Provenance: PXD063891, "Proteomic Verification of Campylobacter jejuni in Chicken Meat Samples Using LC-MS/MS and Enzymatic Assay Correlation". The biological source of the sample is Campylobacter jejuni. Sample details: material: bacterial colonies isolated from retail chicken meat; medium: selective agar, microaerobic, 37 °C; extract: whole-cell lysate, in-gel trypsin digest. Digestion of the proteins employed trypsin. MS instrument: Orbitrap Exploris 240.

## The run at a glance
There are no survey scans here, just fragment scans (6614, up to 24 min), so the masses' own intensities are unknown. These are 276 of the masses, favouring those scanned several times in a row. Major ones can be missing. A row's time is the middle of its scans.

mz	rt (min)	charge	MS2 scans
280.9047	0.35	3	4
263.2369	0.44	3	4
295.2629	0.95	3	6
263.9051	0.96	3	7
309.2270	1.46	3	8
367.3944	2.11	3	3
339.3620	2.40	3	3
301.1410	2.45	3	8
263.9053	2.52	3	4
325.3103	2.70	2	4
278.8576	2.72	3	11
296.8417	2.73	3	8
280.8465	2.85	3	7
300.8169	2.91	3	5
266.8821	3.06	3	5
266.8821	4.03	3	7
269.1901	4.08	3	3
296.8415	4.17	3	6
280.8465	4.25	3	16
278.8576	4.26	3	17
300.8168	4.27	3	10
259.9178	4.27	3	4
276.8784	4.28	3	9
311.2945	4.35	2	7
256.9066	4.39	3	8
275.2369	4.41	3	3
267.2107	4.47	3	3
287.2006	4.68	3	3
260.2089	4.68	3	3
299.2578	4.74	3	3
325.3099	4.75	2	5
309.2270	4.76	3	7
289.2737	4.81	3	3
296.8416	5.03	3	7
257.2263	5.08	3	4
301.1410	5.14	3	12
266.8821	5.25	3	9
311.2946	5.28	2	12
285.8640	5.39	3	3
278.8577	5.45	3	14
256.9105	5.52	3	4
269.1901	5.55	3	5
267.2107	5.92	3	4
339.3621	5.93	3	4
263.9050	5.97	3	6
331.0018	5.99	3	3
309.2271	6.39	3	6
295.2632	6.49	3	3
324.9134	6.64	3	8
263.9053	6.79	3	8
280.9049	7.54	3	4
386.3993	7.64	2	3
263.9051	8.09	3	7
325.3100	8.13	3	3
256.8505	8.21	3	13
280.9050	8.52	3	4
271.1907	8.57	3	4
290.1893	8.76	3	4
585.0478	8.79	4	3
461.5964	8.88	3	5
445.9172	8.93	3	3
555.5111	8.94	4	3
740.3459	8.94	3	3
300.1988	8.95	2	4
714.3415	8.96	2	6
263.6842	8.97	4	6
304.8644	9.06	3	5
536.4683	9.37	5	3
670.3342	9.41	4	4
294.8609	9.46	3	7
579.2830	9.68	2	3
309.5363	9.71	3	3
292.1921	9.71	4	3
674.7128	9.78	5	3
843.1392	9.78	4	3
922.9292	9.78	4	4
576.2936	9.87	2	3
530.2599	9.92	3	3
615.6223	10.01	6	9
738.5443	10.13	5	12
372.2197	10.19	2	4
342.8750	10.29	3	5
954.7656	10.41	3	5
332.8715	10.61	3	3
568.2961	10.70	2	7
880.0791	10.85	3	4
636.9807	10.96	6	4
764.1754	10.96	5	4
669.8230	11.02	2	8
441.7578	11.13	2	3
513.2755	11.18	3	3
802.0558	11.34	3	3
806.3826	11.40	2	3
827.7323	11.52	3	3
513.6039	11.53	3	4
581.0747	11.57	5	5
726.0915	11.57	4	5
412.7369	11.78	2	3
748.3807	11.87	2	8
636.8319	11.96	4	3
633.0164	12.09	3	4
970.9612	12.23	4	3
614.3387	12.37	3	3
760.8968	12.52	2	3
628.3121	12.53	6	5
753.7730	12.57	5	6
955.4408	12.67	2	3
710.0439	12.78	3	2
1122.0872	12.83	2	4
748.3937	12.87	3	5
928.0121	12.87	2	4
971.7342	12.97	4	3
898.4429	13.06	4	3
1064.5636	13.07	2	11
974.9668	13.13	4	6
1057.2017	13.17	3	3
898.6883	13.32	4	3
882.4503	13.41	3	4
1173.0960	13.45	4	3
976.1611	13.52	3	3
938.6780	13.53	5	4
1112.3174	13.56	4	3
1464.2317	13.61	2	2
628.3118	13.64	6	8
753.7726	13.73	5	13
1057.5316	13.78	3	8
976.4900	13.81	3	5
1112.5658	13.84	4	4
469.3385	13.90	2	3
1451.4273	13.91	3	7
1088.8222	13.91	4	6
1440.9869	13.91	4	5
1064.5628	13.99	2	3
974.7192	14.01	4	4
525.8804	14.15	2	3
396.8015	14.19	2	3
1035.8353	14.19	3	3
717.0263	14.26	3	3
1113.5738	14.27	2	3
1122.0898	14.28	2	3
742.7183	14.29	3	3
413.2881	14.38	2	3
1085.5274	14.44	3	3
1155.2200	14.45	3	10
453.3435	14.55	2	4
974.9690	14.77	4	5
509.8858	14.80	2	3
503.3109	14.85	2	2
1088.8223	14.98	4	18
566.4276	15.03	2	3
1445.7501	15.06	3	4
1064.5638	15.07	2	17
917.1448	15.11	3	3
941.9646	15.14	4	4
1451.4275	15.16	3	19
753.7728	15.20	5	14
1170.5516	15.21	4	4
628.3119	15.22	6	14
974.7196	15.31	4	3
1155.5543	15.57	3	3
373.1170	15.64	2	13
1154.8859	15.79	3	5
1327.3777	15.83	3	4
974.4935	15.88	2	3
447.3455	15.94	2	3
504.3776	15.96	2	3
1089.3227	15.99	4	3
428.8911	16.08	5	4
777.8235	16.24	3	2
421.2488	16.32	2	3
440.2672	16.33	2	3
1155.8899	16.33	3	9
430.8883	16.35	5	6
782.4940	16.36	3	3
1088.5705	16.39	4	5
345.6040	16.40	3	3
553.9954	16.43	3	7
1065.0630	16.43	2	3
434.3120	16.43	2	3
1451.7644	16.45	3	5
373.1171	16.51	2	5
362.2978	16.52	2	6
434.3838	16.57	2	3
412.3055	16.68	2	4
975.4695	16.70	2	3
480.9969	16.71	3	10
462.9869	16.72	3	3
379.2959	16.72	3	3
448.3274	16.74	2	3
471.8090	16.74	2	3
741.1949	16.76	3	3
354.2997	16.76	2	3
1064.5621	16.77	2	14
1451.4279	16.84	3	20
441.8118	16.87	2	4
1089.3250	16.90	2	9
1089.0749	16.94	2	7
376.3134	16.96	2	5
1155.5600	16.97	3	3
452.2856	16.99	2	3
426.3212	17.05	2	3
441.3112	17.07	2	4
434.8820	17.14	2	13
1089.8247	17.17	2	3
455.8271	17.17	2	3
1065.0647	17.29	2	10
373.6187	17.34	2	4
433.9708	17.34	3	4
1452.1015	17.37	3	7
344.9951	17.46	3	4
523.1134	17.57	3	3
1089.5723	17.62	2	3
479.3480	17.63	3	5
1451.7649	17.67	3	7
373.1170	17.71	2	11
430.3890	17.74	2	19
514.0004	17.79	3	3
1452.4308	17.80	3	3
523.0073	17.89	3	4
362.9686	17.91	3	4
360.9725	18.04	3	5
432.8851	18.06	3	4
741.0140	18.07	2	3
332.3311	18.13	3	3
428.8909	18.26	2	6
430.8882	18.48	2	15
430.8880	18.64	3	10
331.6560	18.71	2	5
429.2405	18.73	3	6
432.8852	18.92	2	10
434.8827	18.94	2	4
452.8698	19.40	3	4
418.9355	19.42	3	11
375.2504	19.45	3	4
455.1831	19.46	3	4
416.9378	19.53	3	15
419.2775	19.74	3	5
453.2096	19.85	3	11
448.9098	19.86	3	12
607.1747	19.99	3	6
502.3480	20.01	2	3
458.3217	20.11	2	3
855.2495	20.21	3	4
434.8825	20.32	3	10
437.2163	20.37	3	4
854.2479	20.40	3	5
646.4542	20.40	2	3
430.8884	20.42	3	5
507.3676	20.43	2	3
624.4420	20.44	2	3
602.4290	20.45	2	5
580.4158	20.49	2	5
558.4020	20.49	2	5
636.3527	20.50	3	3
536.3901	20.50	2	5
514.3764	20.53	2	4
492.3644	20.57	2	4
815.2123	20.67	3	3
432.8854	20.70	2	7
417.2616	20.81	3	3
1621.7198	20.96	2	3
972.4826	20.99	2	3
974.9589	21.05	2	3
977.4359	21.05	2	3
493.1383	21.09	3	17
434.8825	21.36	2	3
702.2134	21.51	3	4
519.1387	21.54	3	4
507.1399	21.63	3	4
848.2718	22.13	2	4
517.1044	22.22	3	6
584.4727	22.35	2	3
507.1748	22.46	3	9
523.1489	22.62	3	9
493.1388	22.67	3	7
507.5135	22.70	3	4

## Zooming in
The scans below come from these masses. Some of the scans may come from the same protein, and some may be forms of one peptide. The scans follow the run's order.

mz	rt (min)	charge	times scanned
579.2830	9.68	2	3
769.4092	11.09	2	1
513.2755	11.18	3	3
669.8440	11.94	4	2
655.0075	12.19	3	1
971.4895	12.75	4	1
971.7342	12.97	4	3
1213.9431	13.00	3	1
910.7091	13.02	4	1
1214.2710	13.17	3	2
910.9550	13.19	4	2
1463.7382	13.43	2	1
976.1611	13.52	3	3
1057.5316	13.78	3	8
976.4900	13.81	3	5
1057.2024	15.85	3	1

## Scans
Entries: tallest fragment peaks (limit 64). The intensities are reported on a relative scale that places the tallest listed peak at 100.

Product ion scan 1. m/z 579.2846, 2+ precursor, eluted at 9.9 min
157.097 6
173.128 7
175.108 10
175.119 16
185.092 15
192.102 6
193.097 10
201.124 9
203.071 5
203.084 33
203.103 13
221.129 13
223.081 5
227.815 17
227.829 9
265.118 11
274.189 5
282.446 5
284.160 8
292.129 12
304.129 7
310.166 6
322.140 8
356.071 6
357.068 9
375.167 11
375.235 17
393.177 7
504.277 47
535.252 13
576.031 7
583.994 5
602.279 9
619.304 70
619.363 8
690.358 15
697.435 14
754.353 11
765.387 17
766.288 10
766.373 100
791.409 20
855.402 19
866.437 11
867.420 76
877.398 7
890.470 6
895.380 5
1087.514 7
Interpretation: AGYTFNETVR
Assignment confidence: almost certain, 99%
From: Major outer membrane protein (cmp, J9PEU1)
Annotation: 504.277: y4; 375.235: y3; 765.387: y6; 175.119: y1; 535.252: y9-17^2+; 292.129: b3; 375.167: b4-18; 866.437: y7; 322.140: GYT internal; 393.177: b4; 304.129: GYT-18 internal; 274.189: y2

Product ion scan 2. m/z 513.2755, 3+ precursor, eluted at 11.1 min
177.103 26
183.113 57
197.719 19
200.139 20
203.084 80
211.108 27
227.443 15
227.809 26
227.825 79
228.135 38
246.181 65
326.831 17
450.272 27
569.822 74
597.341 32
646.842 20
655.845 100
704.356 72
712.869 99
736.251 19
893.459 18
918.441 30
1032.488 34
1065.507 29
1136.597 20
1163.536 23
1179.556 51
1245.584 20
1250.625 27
Interpretation: LNGDTGRNIFGFVK
Assignment confidence: highly likely, 90%
From: Major outer membrane protein (cmp, J9PEU1)
Annotation: 655.845: y12^2+; 712.869: y13^2+; 569.822: y10^2+; 704.356: y13-17^2+; 246.181: y2; 228.135: b2; 597.341: y5; 211.108: b2-17; 450.272: y4; 646.842: y12-18^2+; 200.139: a2

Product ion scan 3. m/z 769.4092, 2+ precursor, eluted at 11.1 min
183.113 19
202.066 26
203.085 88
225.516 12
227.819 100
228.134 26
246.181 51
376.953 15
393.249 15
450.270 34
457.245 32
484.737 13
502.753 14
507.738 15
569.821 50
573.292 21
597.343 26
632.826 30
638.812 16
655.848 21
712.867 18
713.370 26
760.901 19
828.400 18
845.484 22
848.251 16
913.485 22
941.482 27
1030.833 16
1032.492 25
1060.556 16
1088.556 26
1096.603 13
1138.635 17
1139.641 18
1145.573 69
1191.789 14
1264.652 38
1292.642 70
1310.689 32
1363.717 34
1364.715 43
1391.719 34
The same neutral mass as scan 2, in a different charge state and at about the same time. Shared peaks include scan 2's b2, y2, y4, y5, y10^2+, y12^2+ and y13^2+.
Interpretation: LNGDTGRNIFGFVK
Assignment confidence: almost certain, 99%
From: Major outer membrane protein (cmp, J9PEU1)
Annotation: 1292.642: b12; 1145.573: b11; 246.181: y2; 569.821: y10^2+; 1364.715: a13 13C; 1264.652: a12; 1363.717: a13; 450.270: y4; 1391.719: b13; 1310.689: y12; 941.482: b9; 597.343: y5; 228.134: b2; 713.370: y13^2+ 13C; 1088.556: b10; 913.485: a9; 573.292: b11^2+; 655.848: y12^2+; 760.901: p-17^2+; 828.400: b8; 712.867: y13^2+; 1139.641: y10 13C; 1138.635: y10; 1060.556: a10; 393.249: y3

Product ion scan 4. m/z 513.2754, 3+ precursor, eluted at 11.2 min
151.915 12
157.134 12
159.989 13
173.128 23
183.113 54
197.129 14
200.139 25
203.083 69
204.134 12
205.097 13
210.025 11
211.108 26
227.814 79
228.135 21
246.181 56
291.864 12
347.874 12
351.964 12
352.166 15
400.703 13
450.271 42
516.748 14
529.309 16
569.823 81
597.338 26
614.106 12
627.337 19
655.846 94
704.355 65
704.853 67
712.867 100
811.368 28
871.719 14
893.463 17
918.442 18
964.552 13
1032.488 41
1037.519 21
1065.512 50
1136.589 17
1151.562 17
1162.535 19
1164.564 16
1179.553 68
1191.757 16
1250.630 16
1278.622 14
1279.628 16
The same precursor as scan 2 and at about the same time. Shared peaks include scan 2's b2, y2, y4, y5, y10^2+, y12^2+ and y13^2+.
Interpretation: LNGDTGRNIFGFVK
Assignment confidence: almost certain, 99%
From: Major outer membrane protein (cmp, J9PEU1)
Annotation: 712.867: y13^2+; 655.846: y12^2+; 569.823: y10^2+; 704.853: y13-17^2+ 13C; 704.355: y13-17^2+; 246.181: y2; 450.271: y4; 811.368: b8-17; 597.338: y5; 211.108: b2-17; 200.139: a2; 228.135: b2; 627.337: y11^2+; 352.166: FGF internal; 197.129: y3^2+; 205.097: FG internal

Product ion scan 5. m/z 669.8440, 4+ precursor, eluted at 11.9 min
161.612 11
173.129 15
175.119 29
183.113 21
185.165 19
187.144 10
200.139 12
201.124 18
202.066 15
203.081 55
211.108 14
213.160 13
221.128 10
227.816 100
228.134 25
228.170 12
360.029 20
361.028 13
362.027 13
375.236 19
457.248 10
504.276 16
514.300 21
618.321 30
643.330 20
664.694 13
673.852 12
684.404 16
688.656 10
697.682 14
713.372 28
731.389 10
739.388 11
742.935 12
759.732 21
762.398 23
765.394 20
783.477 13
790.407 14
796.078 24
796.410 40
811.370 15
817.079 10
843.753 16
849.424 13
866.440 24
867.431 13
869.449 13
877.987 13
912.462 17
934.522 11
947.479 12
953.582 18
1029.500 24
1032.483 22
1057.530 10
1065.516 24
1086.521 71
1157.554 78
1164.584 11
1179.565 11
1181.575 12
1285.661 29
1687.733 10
Compared with scan 1, the neutral mass is about 1518.79 Da heavier. The peaks in common include scan 1's y1, y3, y4, y6 and y7.
Interpretation: LNGDTGRNIFGFVKAGYTFNETVR
Assignment confidence: almost certain, 99%
From: Major outer membrane protein (cmp, J9PEU1)
Annotation: 1157.554: y10; 1086.521: y9; 618.321: y5; 175.119: y1; 1285.661: y11; 228.134: b2; 866.440: y7; 1029.500: y8; 759.732: y20^3+; 765.394: y6; 643.330: y11^2+; 375.236: y3; 504.276: y4; 811.370: b8-17; 211.108: b2-17; 947.479: b18-18^2+; 200.139: a2; 817.079: y22^3+

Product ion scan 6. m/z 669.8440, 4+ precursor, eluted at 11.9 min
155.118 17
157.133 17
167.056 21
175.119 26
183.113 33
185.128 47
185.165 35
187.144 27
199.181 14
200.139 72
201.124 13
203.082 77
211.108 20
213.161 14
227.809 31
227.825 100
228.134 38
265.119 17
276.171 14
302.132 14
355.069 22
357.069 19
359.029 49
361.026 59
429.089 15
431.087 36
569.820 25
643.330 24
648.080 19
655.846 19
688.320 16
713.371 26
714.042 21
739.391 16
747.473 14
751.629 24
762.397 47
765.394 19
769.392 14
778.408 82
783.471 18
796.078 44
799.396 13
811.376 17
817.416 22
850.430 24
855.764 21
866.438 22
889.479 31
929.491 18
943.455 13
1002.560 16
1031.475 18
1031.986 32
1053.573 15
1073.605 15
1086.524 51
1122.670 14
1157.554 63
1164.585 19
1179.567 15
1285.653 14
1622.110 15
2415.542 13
The same precursor as scan 5 and at about the same time. Shared peaks include scan 5's b2, y1, y6, y7, y9, y10, y11 and y11^2+.
Interpretation: LNGDTGRNIFGFVKAGYTFNETVR
Assignment confidence: highly likely, 90%
From: Major outer membrane protein (cmp, J9PEU1)
Annotation: 200.139: a2; 1157.554: y10; 1086.524: y9; 228.134: b2; 175.119: y1; 643.330: y11^2+; 866.438: y7; 211.108: b2-17; 765.394: y6; 811.376: b8-17; 1285.653: y11

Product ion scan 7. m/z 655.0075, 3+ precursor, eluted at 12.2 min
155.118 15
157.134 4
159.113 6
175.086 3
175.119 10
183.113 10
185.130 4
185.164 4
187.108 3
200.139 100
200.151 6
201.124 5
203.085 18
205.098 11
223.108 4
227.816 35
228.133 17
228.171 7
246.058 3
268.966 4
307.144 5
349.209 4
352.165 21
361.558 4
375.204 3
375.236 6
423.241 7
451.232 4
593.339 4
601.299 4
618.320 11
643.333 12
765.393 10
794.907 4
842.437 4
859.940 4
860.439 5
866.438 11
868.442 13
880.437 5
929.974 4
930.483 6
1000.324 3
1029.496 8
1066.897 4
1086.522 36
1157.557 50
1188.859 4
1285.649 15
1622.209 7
Against scan 5, this peptide measures about 713.35 Da lighter. Recurring here: that scan's y5, y6, y7, y8, y9, y10, y11 and y11^2+.
Interpretation: NIFGFVKAGYTFNETVR
Assignment confidence: almost certain, 99%
From: Major outer membrane protein (cmp, J9PEU1)
Annotation: 200.139: a2; 1157.557: y10; 1086.522: y9; 352.165: FGF internal; 228.133: b2; 1285.649: y11; 868.442: y15^2+; 643.333: y11^2+; 866.438: y7; 205.098: FG internal; 618.320: y5; 175.119: y1; 183.113: TV-18 internal; 765.393: y6; 1029.496: y8; 228.171: VK internal; 375.236: y3; 860.439: y15-17^2+ 13C; 201.124: TV internal; 451.232: FGFV internal; 859.940: y15-17^2+; 601.299: y5-17; 375.204: b3

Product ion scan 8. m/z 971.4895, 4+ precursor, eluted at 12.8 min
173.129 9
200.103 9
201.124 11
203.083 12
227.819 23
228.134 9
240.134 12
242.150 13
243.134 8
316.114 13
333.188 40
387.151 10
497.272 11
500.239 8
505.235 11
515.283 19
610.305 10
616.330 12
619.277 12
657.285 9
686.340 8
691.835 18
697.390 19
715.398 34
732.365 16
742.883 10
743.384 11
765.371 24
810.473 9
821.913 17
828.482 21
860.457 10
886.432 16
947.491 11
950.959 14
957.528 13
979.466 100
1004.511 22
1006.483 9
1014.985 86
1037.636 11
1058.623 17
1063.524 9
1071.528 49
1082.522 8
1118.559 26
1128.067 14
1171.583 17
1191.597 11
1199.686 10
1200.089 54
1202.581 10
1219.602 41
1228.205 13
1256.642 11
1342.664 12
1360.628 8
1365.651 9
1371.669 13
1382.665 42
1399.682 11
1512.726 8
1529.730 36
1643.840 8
Interpretation: DKATVTVIEDQGNLGSLLAGEEIFYTNGSKLNGDTGR
Assignment confidence: almost certain, 99%
From: Major outer membrane protein (cmp, J9PEU1)
Annotation: 979.466: y18^2+; 1014.985: y19^2+; 1200.089: y23^2+; 1071.528: y20^2+; 1382.665: y13; 1219.602: y12; 333.188: y3; 1529.730: y14; 715.398: b7; 1118.559: y11; 765.371: y14^2+; 1004.511: y10; 828.482: b8; 515.283: b5; 697.390: b7-18; 691.835: y13^2+; 1171.583: y22^2+; 821.913: y15^2+; 732.365: y7; 886.432: y16^2+; 950.959: y17^2+; 1128.067: y21^2+; 957.528: b9; 1371.669: b13; 316.114: GEE internal; 242.150: LAG internal; 619.277: y6; 616.330: b6; 505.235: y5; 743.384: b14^2+ 13C; 1256.642: y24^2+; 497.272: b5-18; 947.491: y9; 201.124: TV internal; 742.883: b14^2+; 387.151: AGEE internal; 1202.581: y12-17; 610.305: y12^2+; 860.457: y8; 173.129: TV-28 internal; 228.134: NL internal; 1365.651: y13-17; 810.473: b8-18; 243.134: IE internal; 686.340: b13^2+

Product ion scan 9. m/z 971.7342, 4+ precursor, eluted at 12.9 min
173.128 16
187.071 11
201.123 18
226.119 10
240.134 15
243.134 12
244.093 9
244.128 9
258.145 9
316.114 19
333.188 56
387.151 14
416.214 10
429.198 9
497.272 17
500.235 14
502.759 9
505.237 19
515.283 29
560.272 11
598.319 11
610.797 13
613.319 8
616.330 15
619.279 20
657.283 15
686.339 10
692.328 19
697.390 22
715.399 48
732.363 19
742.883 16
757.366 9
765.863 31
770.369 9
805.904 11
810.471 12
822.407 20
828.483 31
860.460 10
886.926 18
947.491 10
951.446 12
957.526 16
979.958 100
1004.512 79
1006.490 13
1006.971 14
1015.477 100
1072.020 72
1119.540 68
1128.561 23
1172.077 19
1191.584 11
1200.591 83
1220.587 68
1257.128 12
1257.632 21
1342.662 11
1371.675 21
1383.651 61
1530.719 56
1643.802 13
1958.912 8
Against scan 8, the neutral mass is about 0.98 Da heavier. Shared peaks include scan 8's b14^2+, y3, y5, y6, y7, y8, y9 and y10. Moved by the same mass, divided by the ion's charge: that scan's y11 to 1119.540, y12 to 1220.587, y12^2+ to 610.797, y13 to 1383.651, y13^2+ to 692.328.
Interpretation: DKATVTVIEDQGNLGSLLAGEEIFYTN[Deamidated]GSKLNGDTGR
Assignment confidence: almost certain, 99%
From: Major outer membrane protein (cmp, J9PEU1)
Annotation: 979.958: y18^2+; 1015.477: y19^2+; 1004.512: y10; 1072.020: y20^2+; 1220.587: y12; 1119.540: y11; 1383.651: y13; 1530.719: y14; 333.188: y3; 715.399: b7; 828.483: b8; 765.863: y14^2+; 515.283: b5; 1128.561: y21^2+; 697.390: b7-18; 1371.675: b13; 1257.632: b12; 822.407: y15^2+; 619.279: y6; 1172.077: y22^2+; 505.237: y5; 692.328: y13^2+; 316.114: GEE internal; 732.363: y7; 886.926: y16^2+; 201.123: TV internal; 497.272: b5-18; 742.883: b14^2+; 957.526: b9; 173.128: TV-28 internal; 616.330: b6; 1006.971: y19-17^2+; 387.151: AGEE internal; 610.797: y12^2+; 1643.802: y15; 951.446: y17^2+; 243.134: IE internal; 810.471: b8-18; 1257.128: y24^2+; 560.272: y11^2+; 1191.584: y23-18^2+; 1342.662: y26^2+; 598.319: b6-18; 187.071: GE internal; 805.904: b16-18^2+; 947.491: y9; 226.119: b2-18; 686.339: b13^2+; 860.460: y8; 416.214: b4; 429.198: GEEI internal; 244.093: DQ internal; 244.128: b2; 258.145: b5^2+; 502.759: y10^2+; 1958.912: y18

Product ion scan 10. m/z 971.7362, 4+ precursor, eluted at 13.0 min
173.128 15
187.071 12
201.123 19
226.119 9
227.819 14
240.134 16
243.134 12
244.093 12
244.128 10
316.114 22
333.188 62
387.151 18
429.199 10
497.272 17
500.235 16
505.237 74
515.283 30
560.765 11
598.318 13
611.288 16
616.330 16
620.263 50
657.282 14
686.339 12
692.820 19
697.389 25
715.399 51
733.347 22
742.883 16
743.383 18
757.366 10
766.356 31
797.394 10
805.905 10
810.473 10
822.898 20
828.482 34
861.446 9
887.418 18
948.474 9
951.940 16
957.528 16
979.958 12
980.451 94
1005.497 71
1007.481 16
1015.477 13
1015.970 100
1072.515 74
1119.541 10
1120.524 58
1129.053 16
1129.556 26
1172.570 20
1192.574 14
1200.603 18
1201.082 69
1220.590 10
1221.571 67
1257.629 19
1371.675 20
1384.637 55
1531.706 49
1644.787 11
The same precursor as scan 9 and at about the same time. A modification may sit on another residue here, which would move the fragments between the two sites. Shared peaks include scan 9's b13^2+, b14^2+, y3, y5, y11, y12, y18^2+ and y19^2+.
Interpretation: DKATVTVIEDQGNLGSLLAGEEIFYTNGSKLN[Deamidated]GDTGR
Assignment confidence: almost certain, 99%
From: Major outer membrane protein (cmp, J9PEU1)
Annotation: 505.237: y5; 1005.497: y10; 333.188: y3; 715.399: b7; 620.263: y6; 828.482: b8; 515.283: b5; 697.389: b7-18; 733.347: y7; 316.114: GEE internal; 1371.675: b13; 1257.629: b12; 387.151: AGEE internal; 1200.603: b11; 743.383: b14^2+ 13C; 497.272: b5-18; 742.883: b14^2+; 616.330: b6; 957.528: b9; 1015.477: y19^2+; 598.318: b6-18; 979.958: y18^2+; 686.339: b13^2+; 1119.541: y11; 429.199: GEEI internal; 805.905: b16-18^2+; 1220.590: y12; 810.473: b8-18; 244.128: b2; 226.119: b2-18; 861.446: y8; 948.474: y9

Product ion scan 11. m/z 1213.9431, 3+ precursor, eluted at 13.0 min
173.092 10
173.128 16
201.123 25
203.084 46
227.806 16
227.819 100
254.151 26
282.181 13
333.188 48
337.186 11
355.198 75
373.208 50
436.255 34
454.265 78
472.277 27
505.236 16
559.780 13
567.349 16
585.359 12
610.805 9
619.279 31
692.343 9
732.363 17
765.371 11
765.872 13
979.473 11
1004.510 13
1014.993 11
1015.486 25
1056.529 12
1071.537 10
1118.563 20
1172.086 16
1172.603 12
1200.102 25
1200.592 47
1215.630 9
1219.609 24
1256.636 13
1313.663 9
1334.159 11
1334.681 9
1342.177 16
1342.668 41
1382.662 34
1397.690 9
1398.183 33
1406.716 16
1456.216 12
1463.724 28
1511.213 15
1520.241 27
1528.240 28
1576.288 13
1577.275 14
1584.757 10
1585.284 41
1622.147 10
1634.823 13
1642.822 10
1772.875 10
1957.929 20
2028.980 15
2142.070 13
Compared with scan 8, this peptide measures about 243.12 Da lighter. The peaks in common include scan 8's y12, y13, y14^2+, y18^2+, y19^2+, y20^2+, y23^2+ and y24^2+. Shifted by that mass: scan 8's b6 to 373.208 (b4 here), b7 to 472.277 (b5 here), b8 to 585.359 (b6 here).
Interpretation: ATVTVIEDQGNLGSLLAGEEIFYTNGSKLNGDTGR
Assignment confidence: almost certain, 99%
From: Major outer membrane protein (cmp, J9PEU1)
Annotation: 454.265: b5-18; 355.198: b4-18; 373.208: b4; 333.188: y3; 1342.668: y26^2+ 13C; 1382.662: y13; 619.279: y6; 1528.240: y29^2+; 1463.724: y28^2+; 472.277: b5; 254.151: b3-18; 1015.486: y19^2+ 13C; 201.123: TV internal; 1200.102: y23^2+; 1219.609: y12; 1957.929: y18; 1118.563: y11; 732.363: y7; 505.236: y5; 173.128: TV-28 internal; 1342.177: y26^2+; 567.349: b6-18; 2028.980: y19; 1004.510: y10; 559.780: y11^2+; 1256.636: y24^2+; 1576.288: y30-17^2+; 2142.070: y20; 765.872: y14^2+ 13C; 585.359: b6; 979.473: y18^2+; 765.371: y14^2+; 1014.993: y19^2+; 1642.822: y15; 1584.757: y30^2+; 173.092: b2; 1071.537: y20^2+; 1313.663: y25^2+; 1397.690: y27-17^2+

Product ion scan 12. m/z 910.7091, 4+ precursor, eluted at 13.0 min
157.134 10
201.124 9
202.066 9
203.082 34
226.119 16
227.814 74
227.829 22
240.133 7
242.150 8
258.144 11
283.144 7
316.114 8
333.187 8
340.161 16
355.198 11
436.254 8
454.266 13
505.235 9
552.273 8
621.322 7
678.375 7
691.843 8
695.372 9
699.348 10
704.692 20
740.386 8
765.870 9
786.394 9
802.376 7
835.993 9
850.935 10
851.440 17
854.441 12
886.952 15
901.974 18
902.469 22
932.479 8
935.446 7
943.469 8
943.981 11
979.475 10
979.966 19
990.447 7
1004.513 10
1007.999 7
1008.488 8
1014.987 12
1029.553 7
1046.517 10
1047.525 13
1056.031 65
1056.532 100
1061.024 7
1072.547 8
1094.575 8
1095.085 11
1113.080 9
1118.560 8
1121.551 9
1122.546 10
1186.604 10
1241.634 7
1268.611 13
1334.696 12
The same neutral mass as scan 11, in a different charge state and at about the same time. Shared peaks include that scan's y3, y5, y10, y11, y18^2+ and y19^2+.
Interpretation: ATVTVIEDQGNLGSLLAGEEIFYTNGSKLNGDTGR
Assignment confidence: about even, 60%
Next best: something else (about even, 40%)
From: Major outer membrane protein (cmp, J9PEU1), if the peptide is right
Annotation: 454.266: b5-18; 1014.987: y19^2+; 355.198: b4-18; 979.475: y18^2+; 1004.513: y10; 505.235: y5; 691.843: y13^2+; 1118.560: y11; 333.187: y3; 1241.634: b12

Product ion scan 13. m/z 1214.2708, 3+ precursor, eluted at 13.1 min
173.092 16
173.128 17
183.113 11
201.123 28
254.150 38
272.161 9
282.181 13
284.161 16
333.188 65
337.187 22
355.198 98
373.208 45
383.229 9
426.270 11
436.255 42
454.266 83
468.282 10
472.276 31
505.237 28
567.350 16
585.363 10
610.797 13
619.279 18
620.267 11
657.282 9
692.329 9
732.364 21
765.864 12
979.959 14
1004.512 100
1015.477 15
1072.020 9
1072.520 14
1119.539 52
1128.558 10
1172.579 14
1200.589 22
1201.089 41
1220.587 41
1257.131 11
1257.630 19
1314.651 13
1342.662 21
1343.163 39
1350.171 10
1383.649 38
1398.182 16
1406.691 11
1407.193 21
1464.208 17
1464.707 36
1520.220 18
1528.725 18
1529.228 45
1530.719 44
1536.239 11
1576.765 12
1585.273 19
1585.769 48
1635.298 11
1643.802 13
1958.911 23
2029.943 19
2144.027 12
Compared with scan 11, the neutral mass is about 0.98 Da heavier. The peaks in common include that scan's b4, b5, b6, y3, y5, y6, y7 and y10. Shifted by that mass, divided by the ion's charge: scan 11's y11 to 1119.539, y12 to 1220.587, y13 to 1383.649, y14^2+ to 765.864, y15 to 1643.802.
Interpretation: ATVTVIEDQGNLGSLLAGEEIFYTN[Deamidated]GSKLNGDTGR
Assignment confidence: almost certain, 99%
From: Major outer membrane protein (cmp, J9PEU1)
Annotation: 1004.512: y10; 355.198: b4-18; 454.266: b5-18; 333.188: y3; 1119.539: y11; 1585.769: y30^2+ 13C; 1529.228: y29^2+ 13C; 373.208: b4; 1530.719: y14; 1220.587: y12; 1201.089: y23^2+ 13C; 1343.163: y26^2+ 13C; 254.150: b3-18; 1383.649: y13; 1464.707: y28^2+ 13C; 472.276: b5; 505.237: y5; 201.123: TV internal; 1958.911: y18; 1200.589: y23^2+; 1407.193: y27^2+ 13C; 732.364: y7; 1342.662: y26^2+; 1257.630: y24^2+ 13C; 2029.943: y19; 1585.273: y30^2+; 1528.725: y29^2+; 619.279: y6; 1520.220: y29-17^2+; 173.128: TV-28 internal; 1464.208: y28^2+; 173.092: b2; 567.350: b6-18; 1398.182: y27-17^2+; 1015.477: y19^2+; 1072.520: y20^2+ 13C; 979.959: y18^2+; 610.797: y12^2+; 1643.802: y15; 1576.765: y30-17^2+; 765.864: y14^2+; 183.113: TV-18 internal; 1257.131: y24^2+; 1406.691: y27^2+; 1128.558: b11; 585.363: b6; 692.329: y13^2+; 1072.020: y20^2+; 272.161: b3

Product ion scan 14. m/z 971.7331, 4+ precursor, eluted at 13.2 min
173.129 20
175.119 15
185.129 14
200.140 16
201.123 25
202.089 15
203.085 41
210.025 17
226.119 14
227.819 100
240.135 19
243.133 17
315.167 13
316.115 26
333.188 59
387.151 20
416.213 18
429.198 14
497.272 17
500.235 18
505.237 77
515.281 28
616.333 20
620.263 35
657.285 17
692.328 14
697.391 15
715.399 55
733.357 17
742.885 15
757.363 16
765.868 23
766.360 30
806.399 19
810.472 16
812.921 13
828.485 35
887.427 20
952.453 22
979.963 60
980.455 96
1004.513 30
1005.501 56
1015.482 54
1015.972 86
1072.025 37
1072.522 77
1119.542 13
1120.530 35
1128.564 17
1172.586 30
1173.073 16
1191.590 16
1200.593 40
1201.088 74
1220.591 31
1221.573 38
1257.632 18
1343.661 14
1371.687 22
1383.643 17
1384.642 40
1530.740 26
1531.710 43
The same precursor as scan 9 and at about the same time. A modification may sit on another residue here, which would move the fragments between the two sites. Recurring here: scan 9's y13, y13^2+, y14, y14^2+, y18^2+, y19^2+, y20^2+ and y21^2+.
Interpretation: DKATVTVIEDQGNLGSLLAGEEIFYTNGSKLN[Deamidated]GDTGR
Assignment confidence: almost certain, 99%
From: Major outer membrane protein (cmp, J9PEU1)
Annotation: 505.237: y5; 1072.522: y20^2+ 13C; 979.963: y18^2+; 333.188: y3; 1005.501: y10; 715.399: b7; 1015.482: y19^2+; 1072.025: y20^2+; 620.263: y6; 828.485: b8; 1220.591: y12; 515.281: b5; 316.115: GEE internal; 1530.740: y14; 201.123: TV internal; 765.868: y14^2+; 1371.687: b13; 387.151: AGEE internal; 173.129: TV-28 internal; 616.333: b6; 806.399: b16-17^2+; 1257.632: b12; 416.213: b4; 1128.564: y21^2+; 243.133: IE internal; 1383.643: y13; 497.272: b5-18; 733.357: y7; 757.363: y14-17^2+; 200.140: KA internal; 810.472: b8-18; 1191.590: y23-18^2+; 697.391: b7-18; 175.119: y1; 742.885: b14^2+; 226.119: b2-18; 692.328: y13^2+; 185.129: LA internal; 429.198: GEEI internal; 1119.542: y11; 315.167: b3

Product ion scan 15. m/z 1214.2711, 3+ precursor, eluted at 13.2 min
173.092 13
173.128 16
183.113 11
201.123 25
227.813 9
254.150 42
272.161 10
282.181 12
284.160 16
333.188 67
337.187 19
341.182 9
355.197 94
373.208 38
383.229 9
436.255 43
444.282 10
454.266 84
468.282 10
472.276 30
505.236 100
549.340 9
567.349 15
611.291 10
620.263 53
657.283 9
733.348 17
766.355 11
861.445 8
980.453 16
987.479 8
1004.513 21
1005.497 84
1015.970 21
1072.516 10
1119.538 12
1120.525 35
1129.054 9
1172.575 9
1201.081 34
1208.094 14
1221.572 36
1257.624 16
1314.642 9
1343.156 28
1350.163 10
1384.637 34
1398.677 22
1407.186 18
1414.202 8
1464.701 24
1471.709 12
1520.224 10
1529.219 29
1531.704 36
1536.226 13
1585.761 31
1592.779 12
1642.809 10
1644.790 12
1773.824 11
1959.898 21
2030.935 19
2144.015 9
The same precursor as scan 13 and at about the same time. A modification may sit on another residue here, which would move the fragments between the two sites. The peaks in common include that scan's b2, b3, b4, b5, y3, y5 and y11.
Interpretation: ATVTVIEDQGNLGSLLAGEEIFYTNGSKLN[Deamidated]GDTGR
Assignment confidence: highly likely, 90%
From: Major outer membrane protein (cmp, J9PEU1)
Annotation: 505.236: y5; 355.197: b4-18; 1005.497: y10; 454.266: b5-18; 333.188: y3; 620.263: y6; 254.150: b3-18; 373.208: b4; 472.276: b5; 201.123: TV internal; 733.348: y7; 173.128: TV-28 internal; 567.349: b6-18; 173.092: b2; 1119.538: y11; 183.113: TV-18 internal; 444.282: a5; 1520.224: y29-17^2+; 272.161: b3; 861.445: y8; 987.479: y10-18

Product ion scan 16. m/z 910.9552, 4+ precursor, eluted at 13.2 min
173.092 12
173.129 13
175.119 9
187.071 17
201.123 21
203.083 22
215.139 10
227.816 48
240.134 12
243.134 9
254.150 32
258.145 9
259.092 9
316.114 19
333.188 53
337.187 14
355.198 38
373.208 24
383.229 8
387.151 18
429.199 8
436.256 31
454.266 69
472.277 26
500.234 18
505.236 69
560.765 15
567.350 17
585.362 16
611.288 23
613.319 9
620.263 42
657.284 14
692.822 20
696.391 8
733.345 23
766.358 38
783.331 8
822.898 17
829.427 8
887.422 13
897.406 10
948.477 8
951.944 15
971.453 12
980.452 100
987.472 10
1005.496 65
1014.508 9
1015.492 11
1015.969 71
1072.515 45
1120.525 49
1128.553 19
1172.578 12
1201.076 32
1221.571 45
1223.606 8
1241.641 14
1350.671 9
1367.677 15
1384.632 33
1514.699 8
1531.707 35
Same neutral mass as scan 15, at another charge and at about the same time. Shared peaks include scan 15's b2, b4, b5, y3, y5, y6, y7 and y10.
Interpretation: ATVTVIEDQGNLGSLLAGEEIFYTNGSKLN[Deamidated]GDTGR
Assignment confidence: highly likely, 90%
From: Major outer membrane protein (cmp, J9PEU1)
Annotation: 454.266: b5-18; 505.236: y5; 1005.496: y10; 333.188: y3; 620.263: y6; 355.198: b4-18; 254.150: b3-18; 472.277: b5; 373.208: b4; 733.345: y7; 201.123: TV internal; 316.114: GEE internal; 1128.553: b11; 387.151: AGEE internal; 567.350: b6-18; 187.071: GE internal; 585.362: b6; 1367.677: b14-18; 1241.641: b12; 173.129: TV-28 internal; 240.134: LGS-18 internal; 173.092: b2; 971.453: y18-17^2+; 215.139: IE-28 internal; 1014.508: b10; 259.092: EE internal; 175.119: y1; 258.145: LGS internal; 243.134: IE internal; 696.391: b7-18; 429.199: GEEI internal; 948.477: y9; 829.427: b8

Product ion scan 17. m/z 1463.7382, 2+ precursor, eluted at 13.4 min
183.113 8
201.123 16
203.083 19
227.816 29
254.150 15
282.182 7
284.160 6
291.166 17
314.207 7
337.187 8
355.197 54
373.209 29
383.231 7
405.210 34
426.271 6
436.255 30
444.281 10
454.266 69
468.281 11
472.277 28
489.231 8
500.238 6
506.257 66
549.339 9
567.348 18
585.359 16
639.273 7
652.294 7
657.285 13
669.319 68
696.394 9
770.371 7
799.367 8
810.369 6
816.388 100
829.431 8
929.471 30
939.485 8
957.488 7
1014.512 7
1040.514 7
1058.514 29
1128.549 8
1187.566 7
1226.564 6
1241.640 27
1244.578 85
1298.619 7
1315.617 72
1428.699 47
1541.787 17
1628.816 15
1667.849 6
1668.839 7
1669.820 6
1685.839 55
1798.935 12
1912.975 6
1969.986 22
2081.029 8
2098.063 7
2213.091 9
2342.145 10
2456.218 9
Relative to scan 11, this peptide measures about 713.35 Da lighter. The peaks in common include scan 11's b4, b5 and b6. Moved by the same mass: that scan's y10 to 291.166 (y3 here), y11 to 405.210 (y4 here), y12 to 506.257 (y5 here), y13 to 669.319 (y6 here), y15 to 929.471 (y8 here).
Interpretation: ATVTVIEDQGNLGSLLAGEEIFYTNGSK
Assignment confidence: almost certain, 99%
From: Major outer membrane protein (cmp, J9PEU1)
Annotation: 816.388: y7; 1244.578: y11; 1315.617: y12; 454.266: b5-18; 669.319: y6; 506.257: y5; 1685.839: y16; 355.197: b4-18; 1428.699: y13; 405.210: y4; 929.471: y8; 1058.514: y9; 373.209: b4; 472.277: b5; 1241.640: b12; 1969.986: y19; 567.348: b6-18; 291.166: y3; 1541.787: y14; 585.359: b6; 201.123: TV internal; 1628.816: y15; 254.150: b3-18; 1798.935: y17; 444.281: a5; 2213.091: y21; 696.394: b7-18; 829.431: b8; 1128.549: b11; 2081.029: y20-17; 799.367: y7-17; 183.113: TV-18 internal; 939.485: b9-18; 489.231: y5-17; 1187.566: y10; 2098.063: y20; 1014.512: b10; 1040.514: y9-18; 652.294: y6-17; 957.488: b9; 314.207: TVI internal; 1912.975: y18; 1226.564: y11-18

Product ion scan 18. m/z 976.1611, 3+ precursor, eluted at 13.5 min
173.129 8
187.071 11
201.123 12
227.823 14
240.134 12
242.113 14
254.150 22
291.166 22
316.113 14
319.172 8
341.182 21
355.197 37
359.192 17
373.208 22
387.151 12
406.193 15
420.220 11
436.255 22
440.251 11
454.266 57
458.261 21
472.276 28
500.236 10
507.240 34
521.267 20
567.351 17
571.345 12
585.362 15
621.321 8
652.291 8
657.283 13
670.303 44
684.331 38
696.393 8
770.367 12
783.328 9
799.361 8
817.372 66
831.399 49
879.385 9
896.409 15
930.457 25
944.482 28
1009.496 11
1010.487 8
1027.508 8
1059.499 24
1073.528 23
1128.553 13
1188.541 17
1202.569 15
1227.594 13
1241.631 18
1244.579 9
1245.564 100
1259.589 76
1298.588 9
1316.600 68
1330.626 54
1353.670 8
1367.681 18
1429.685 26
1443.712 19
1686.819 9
The same neutral mass as scan 17, in a different charge state and at about the same time. Recurring here: that scan's b4, b5, b6, b11, b12, y3 and y11.
Interpretation: ATVTVIEDQGNLGSLLAGEEIFYTNGSK
Assignment confidence: highly likely, 90%
From: Major outer membrane protein (cmp, J9PEU1)
Annotation: 454.266: b5-18; 355.197: b4-18; 472.276: b5; 254.150: b3-18; 291.166: y3; 373.208: b4; 1367.681: b14-18; 1241.631: b12; 567.351: b6-18; 585.362: b6; 316.113: GEE internal; 1128.553: b11; 387.151: AGEE internal; 1244.579: y11; 1298.588: y12-17; 799.361: y7-17; 696.393: b7-18; 652.291: y6-17

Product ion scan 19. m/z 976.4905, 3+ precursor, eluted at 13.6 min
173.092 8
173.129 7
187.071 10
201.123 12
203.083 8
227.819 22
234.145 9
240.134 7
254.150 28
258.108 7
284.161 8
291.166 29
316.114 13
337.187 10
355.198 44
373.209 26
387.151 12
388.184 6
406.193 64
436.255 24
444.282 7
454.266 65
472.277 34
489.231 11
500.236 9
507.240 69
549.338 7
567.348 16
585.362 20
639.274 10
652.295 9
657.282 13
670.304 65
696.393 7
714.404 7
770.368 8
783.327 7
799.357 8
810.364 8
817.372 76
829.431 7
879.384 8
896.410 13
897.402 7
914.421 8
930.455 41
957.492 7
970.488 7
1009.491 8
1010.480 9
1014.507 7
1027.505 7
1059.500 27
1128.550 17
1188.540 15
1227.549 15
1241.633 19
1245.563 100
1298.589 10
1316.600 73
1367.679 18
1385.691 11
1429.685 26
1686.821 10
Against scan 17, the neutral mass is about 0.99 Da heavier. Recurring here: scan 17's b5, b6, b8, b9, b10, b11, b12 and y3. Moved by the same mass: scan 17's y4 to 406.193, y5 to 507.240, y6 to 670.304, y7 to 817.372, y8 to 930.455.
Interpretation: ATVTVIEDQGNLGSLLAGEEIFYTN[Deamidated]GSK
Assignment confidence: almost certain, 99%
From: Major outer membrane protein (cmp, J9PEU1)
Annotation: 1245.563: y11; 817.372: y7; 1316.600: y12; 507.240: y5; 670.304: y6; 454.266: b5-18; 406.193: y4; 355.198: b4-18; 930.455: y8; 472.277: b5; 291.166: y3; 254.150: b3-18; 1059.500: y9; 1429.685: y13; 373.209: b4; 585.362: b6; 1241.633: b12; 1367.679: b14-18; 1128.550: b11; 567.348: b6-18; 1188.540: y10; 1227.549: y11-18; 316.114: GEE internal; 201.123: TV internal; 387.151: AGEE internal; 489.231: y5-18; 1385.691: b14; 187.071: GE internal; 1298.589: y12-18; 1686.821: y16; 234.145: y2; 652.295: y6-18; 799.357: y7-18; 173.092: b2; 714.404: b7; 173.129: TV-28 internal; 970.488: p-18^3+; 258.108: AGE internal; 957.492: b9; 1014.507: b10; 696.393: b7-18; 444.282: a5; 829.431: b8; 388.184: y4-18

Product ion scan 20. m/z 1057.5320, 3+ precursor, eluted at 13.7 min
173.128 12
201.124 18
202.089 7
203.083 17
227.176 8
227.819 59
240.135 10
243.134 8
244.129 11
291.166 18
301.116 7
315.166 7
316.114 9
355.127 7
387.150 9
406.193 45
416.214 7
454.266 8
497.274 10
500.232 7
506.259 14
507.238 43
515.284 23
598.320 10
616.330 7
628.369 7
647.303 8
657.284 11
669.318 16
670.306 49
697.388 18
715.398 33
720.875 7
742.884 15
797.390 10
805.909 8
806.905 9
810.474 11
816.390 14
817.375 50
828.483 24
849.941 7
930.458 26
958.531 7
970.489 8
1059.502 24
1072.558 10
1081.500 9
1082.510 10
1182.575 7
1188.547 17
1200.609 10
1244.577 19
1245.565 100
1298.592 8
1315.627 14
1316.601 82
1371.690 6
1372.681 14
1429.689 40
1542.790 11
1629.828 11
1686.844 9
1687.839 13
Compared with scan 19, the neutral mass is about 243.12 Da heavier. The peaks in common include scan 19's y7, y8, y9, y10, y11, y12, y13 and y16. Shifted by that mass: that scan's b2 to 416.214 (b4 here), b4 to 616.330 (b6 here), b5 to 715.398 (b7 here), b6 to 828.483 (b8 here), b8 to 1072.558 (b10 here).
Interpretation: DKATVTVIEDQGNLGSLLAGEEIFYTN[Deamidated]GSK
Assignment confidence: almost certain, 98%
From: Major outer membrane protein (cmp, J9PEU1)
Annotation: 1245.565: y11; 1316.601: y12; 817.375: y7; 670.306: y6; 406.193: y4; 507.238: y5; 1429.689: y13; 715.398: b7; 930.458: y8; 1059.502: y9; 828.483: b8; 515.284: b5; 291.166: y3; 697.388: b7-18; 201.124: TV internal; 1188.547: y10; 742.884: b14^2+; 1687.839: y16 13C; 173.128: TV-28 internal; 810.474: b8-18; 244.129: b2; 497.274: b5-18; 598.320: b6-18; 1072.558: b10; 1200.609: b11; 387.150: AGEE internal; 316.114: GEE internal; 1686.844: y16; 1298.592: y12-18; 227.176: LL internal; 243.134: IE internal; 805.909: b16-18^2+; 416.214: b4; 616.330: b6; 315.166: b3; 301.116: DQG internal; 1371.690: b13

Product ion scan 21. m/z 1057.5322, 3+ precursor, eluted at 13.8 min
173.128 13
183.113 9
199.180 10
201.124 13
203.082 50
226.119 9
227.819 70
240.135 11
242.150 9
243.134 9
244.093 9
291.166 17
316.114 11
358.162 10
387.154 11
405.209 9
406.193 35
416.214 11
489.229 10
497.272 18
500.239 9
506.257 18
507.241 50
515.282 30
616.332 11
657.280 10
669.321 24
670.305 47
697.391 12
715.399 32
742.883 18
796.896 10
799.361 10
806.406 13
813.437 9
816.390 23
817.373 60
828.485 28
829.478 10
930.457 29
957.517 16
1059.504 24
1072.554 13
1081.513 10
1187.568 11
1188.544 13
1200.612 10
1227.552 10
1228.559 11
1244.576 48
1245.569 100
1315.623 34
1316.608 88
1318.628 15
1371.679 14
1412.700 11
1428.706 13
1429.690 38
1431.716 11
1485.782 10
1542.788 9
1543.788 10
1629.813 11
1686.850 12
Same precursor as scan 20 and at about the same time. Recurring here: that scan's y6, y7, y8, y9, y10, y11, y12 and y13.
Interpretation: DKATVTVIEDQGNLGSLLAGEEIFYTN[Deamidated]GSK
Assignment confidence: highly likely, 95%
From: Major outer membrane protein (cmp, J9PEU1)
Annotation: 1245.569: y11; 1316.608: y12; 817.373: y7; 507.241: y5; 670.305: y6; 1429.690: y13; 406.193: y4; 715.399: b7; 515.282: b5; 930.457: y8; 828.485: b8; 1059.504: y9; 497.272: b5-18; 742.883: b14^2+; 291.166: y3; 957.517: b9; 1371.679: b13; 806.406: b16-17^2+; 1188.544: y10; 201.124: TV internal; 1072.554: b10; 1428.706: y27^2+; 173.128: TV-28 internal; 697.391: b7-18; 416.214: b4; 387.154: AGEE internal; 1228.559: y11-18 13C; 1629.813: y15; 616.332: b6; 1431.716: b27-18^2+; 316.114: GEE internal; 1200.612: b11; 799.361: y7-18; 1543.788: y14 13C; 489.229: y5-18; 1227.552: y11-18; 358.162: IED internal; 243.134: IE internal; 1542.788: y14; 226.119: b2-18; 242.150: LAG internal; 183.113: TV-18 internal; 244.093: DQ internal

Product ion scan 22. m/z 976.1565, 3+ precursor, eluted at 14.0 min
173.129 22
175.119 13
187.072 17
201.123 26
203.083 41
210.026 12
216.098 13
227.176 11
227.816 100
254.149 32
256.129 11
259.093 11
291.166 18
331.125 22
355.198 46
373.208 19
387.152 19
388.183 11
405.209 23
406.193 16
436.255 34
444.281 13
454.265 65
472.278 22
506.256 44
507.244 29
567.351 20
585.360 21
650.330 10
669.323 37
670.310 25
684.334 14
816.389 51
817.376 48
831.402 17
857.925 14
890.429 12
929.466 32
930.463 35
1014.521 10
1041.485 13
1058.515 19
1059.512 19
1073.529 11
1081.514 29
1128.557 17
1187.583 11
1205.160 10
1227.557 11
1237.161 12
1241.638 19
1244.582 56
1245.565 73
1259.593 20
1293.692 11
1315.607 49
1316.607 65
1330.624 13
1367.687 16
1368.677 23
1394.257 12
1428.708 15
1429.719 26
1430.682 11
The same precursor as scan 18. Shared peaks include that scan's b4, b5, b6, b11, b12, y3 and y11.
Interpretation: ATVTVIEDQGNLGSLLAGEEIFYTNGSK
Assignment confidence: almost certain, 99%
From: Major outer membrane protein (cmp, J9PEU1)
Annotation: 454.265: b5-18; 1316.607: y12 13C; 1244.582: y11; 816.389: y7; 1315.607: y12; 355.198: b4-18; 506.256: y5; 669.323: y6; 930.463: y8 13C; 929.466: y8; 254.149: b3-18; 201.123: TV internal; 405.209: y4; 1368.677: b14-17; 472.278: b5; 173.129: TV-28 internal; 585.360: b6; 567.351: b6-18; 373.208: b4; 387.152: AGEE internal; 1241.638: b12; 1059.512: y9 13C; 1058.515: y9; 291.166: y3; 1128.557: b11; 187.072: GE internal; 1367.687: b14-18; 1428.708: y13; 1041.485: y9-17; 216.098: TN internal; 444.281: a5; 1227.557: y11-17; 388.183: y4-17; 259.093: EE internal; 227.176: LL internal; 1014.521: b10

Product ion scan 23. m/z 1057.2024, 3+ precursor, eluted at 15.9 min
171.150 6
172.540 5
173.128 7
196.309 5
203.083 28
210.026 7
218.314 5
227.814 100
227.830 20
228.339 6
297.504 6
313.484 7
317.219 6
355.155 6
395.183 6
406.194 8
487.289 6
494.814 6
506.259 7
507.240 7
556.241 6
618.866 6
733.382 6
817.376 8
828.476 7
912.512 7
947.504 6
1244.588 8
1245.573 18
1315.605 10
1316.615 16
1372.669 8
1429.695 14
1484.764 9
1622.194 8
Compared with scan 20, the neutral mass is about 0.99 Da lighter. Shared peaks include that scan's b8. Moved by the same mass: scan 20's y5 to 506.259, y11 to 1244.588, y12 to 1315.605.
Interpretation: DKATVTVIEDQGNLGSLLAGEEIFYTNGSK
Assignment confidence: about even, 60%
Next best: something else (about even, 40%)
From: Major outer membrane protein (cmp, J9PEU1), if the peptide is right
Annotation: 1315.605: y12; 1484.764: b14; 1244.588: y11; 828.476: b8; 506.259: y5

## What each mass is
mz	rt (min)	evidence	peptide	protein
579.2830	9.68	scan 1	AGYTFNETVR	cmp
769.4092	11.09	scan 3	LNGDTGRNIFGFVK	cmp
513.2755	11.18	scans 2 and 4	LNGDTGRNIFGFVK	cmp
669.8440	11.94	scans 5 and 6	LNGDTGRNIFGFVKAGYTFNETVR	cmp
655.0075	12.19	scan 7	NIFGFVKAGYTFNETVR	cmp
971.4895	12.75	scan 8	DKATVTVIEDQGNLGSLLAGEEIFYTNGSKLNGDTGR	cmp
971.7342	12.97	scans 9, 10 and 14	DKATVTVIEDQGNLGSLLAGEEIFYTN[Deamidated]GSKLNGDTGR	cmp
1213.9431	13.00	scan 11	ATVTVIEDQGNLGSLLAGEEIFYTNGSKLNGDTGR	cmp
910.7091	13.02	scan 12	ATVTVIEDQGNLGSLLAGEEIFYTNGSKLNGDTGR (uncertain)	cmp, if the peptide is right
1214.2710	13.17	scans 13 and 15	ATVTVIEDQGNLGSLLAGEEIFYTN[Deamidated]GSKLNGDTGR	cmp
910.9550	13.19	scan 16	ATVTVIEDQGNLGSLLAGEEIFYTNGSKLN[Deamidated]GDTGR	cmp
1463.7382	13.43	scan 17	ATVTVIEDQGNLGSLLAGEEIFYTNGSK	cmp
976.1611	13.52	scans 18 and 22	ATVTVIEDQGNLGSLLAGEEIFYTNGSK	cmp
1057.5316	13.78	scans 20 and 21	DKATVTVIEDQGNLGSLLAGEEIFYTN[Deamidated]GSK	cmp
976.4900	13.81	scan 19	ATVTVIEDQGNLGSLLAGEEIFYTN[Deamidated]GSK	cmp
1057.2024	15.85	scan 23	DKATVTVIEDQGNLGSLLAGEEIFYTNGSK (uncertain)	cmp, if the peptide is right

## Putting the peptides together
- Scans 1, 2, 3, 4, 5, 6, 7, 8, 9, 10, 11, 13, 14, 15, 16, 17, 18, 19, 20, 21 and 22: 8 peptides of Major outer membrane protein (cmp, J9PEU1). These scans cover residues 297-350 of its 416 residues. Scans 12 and 23 may belong here too.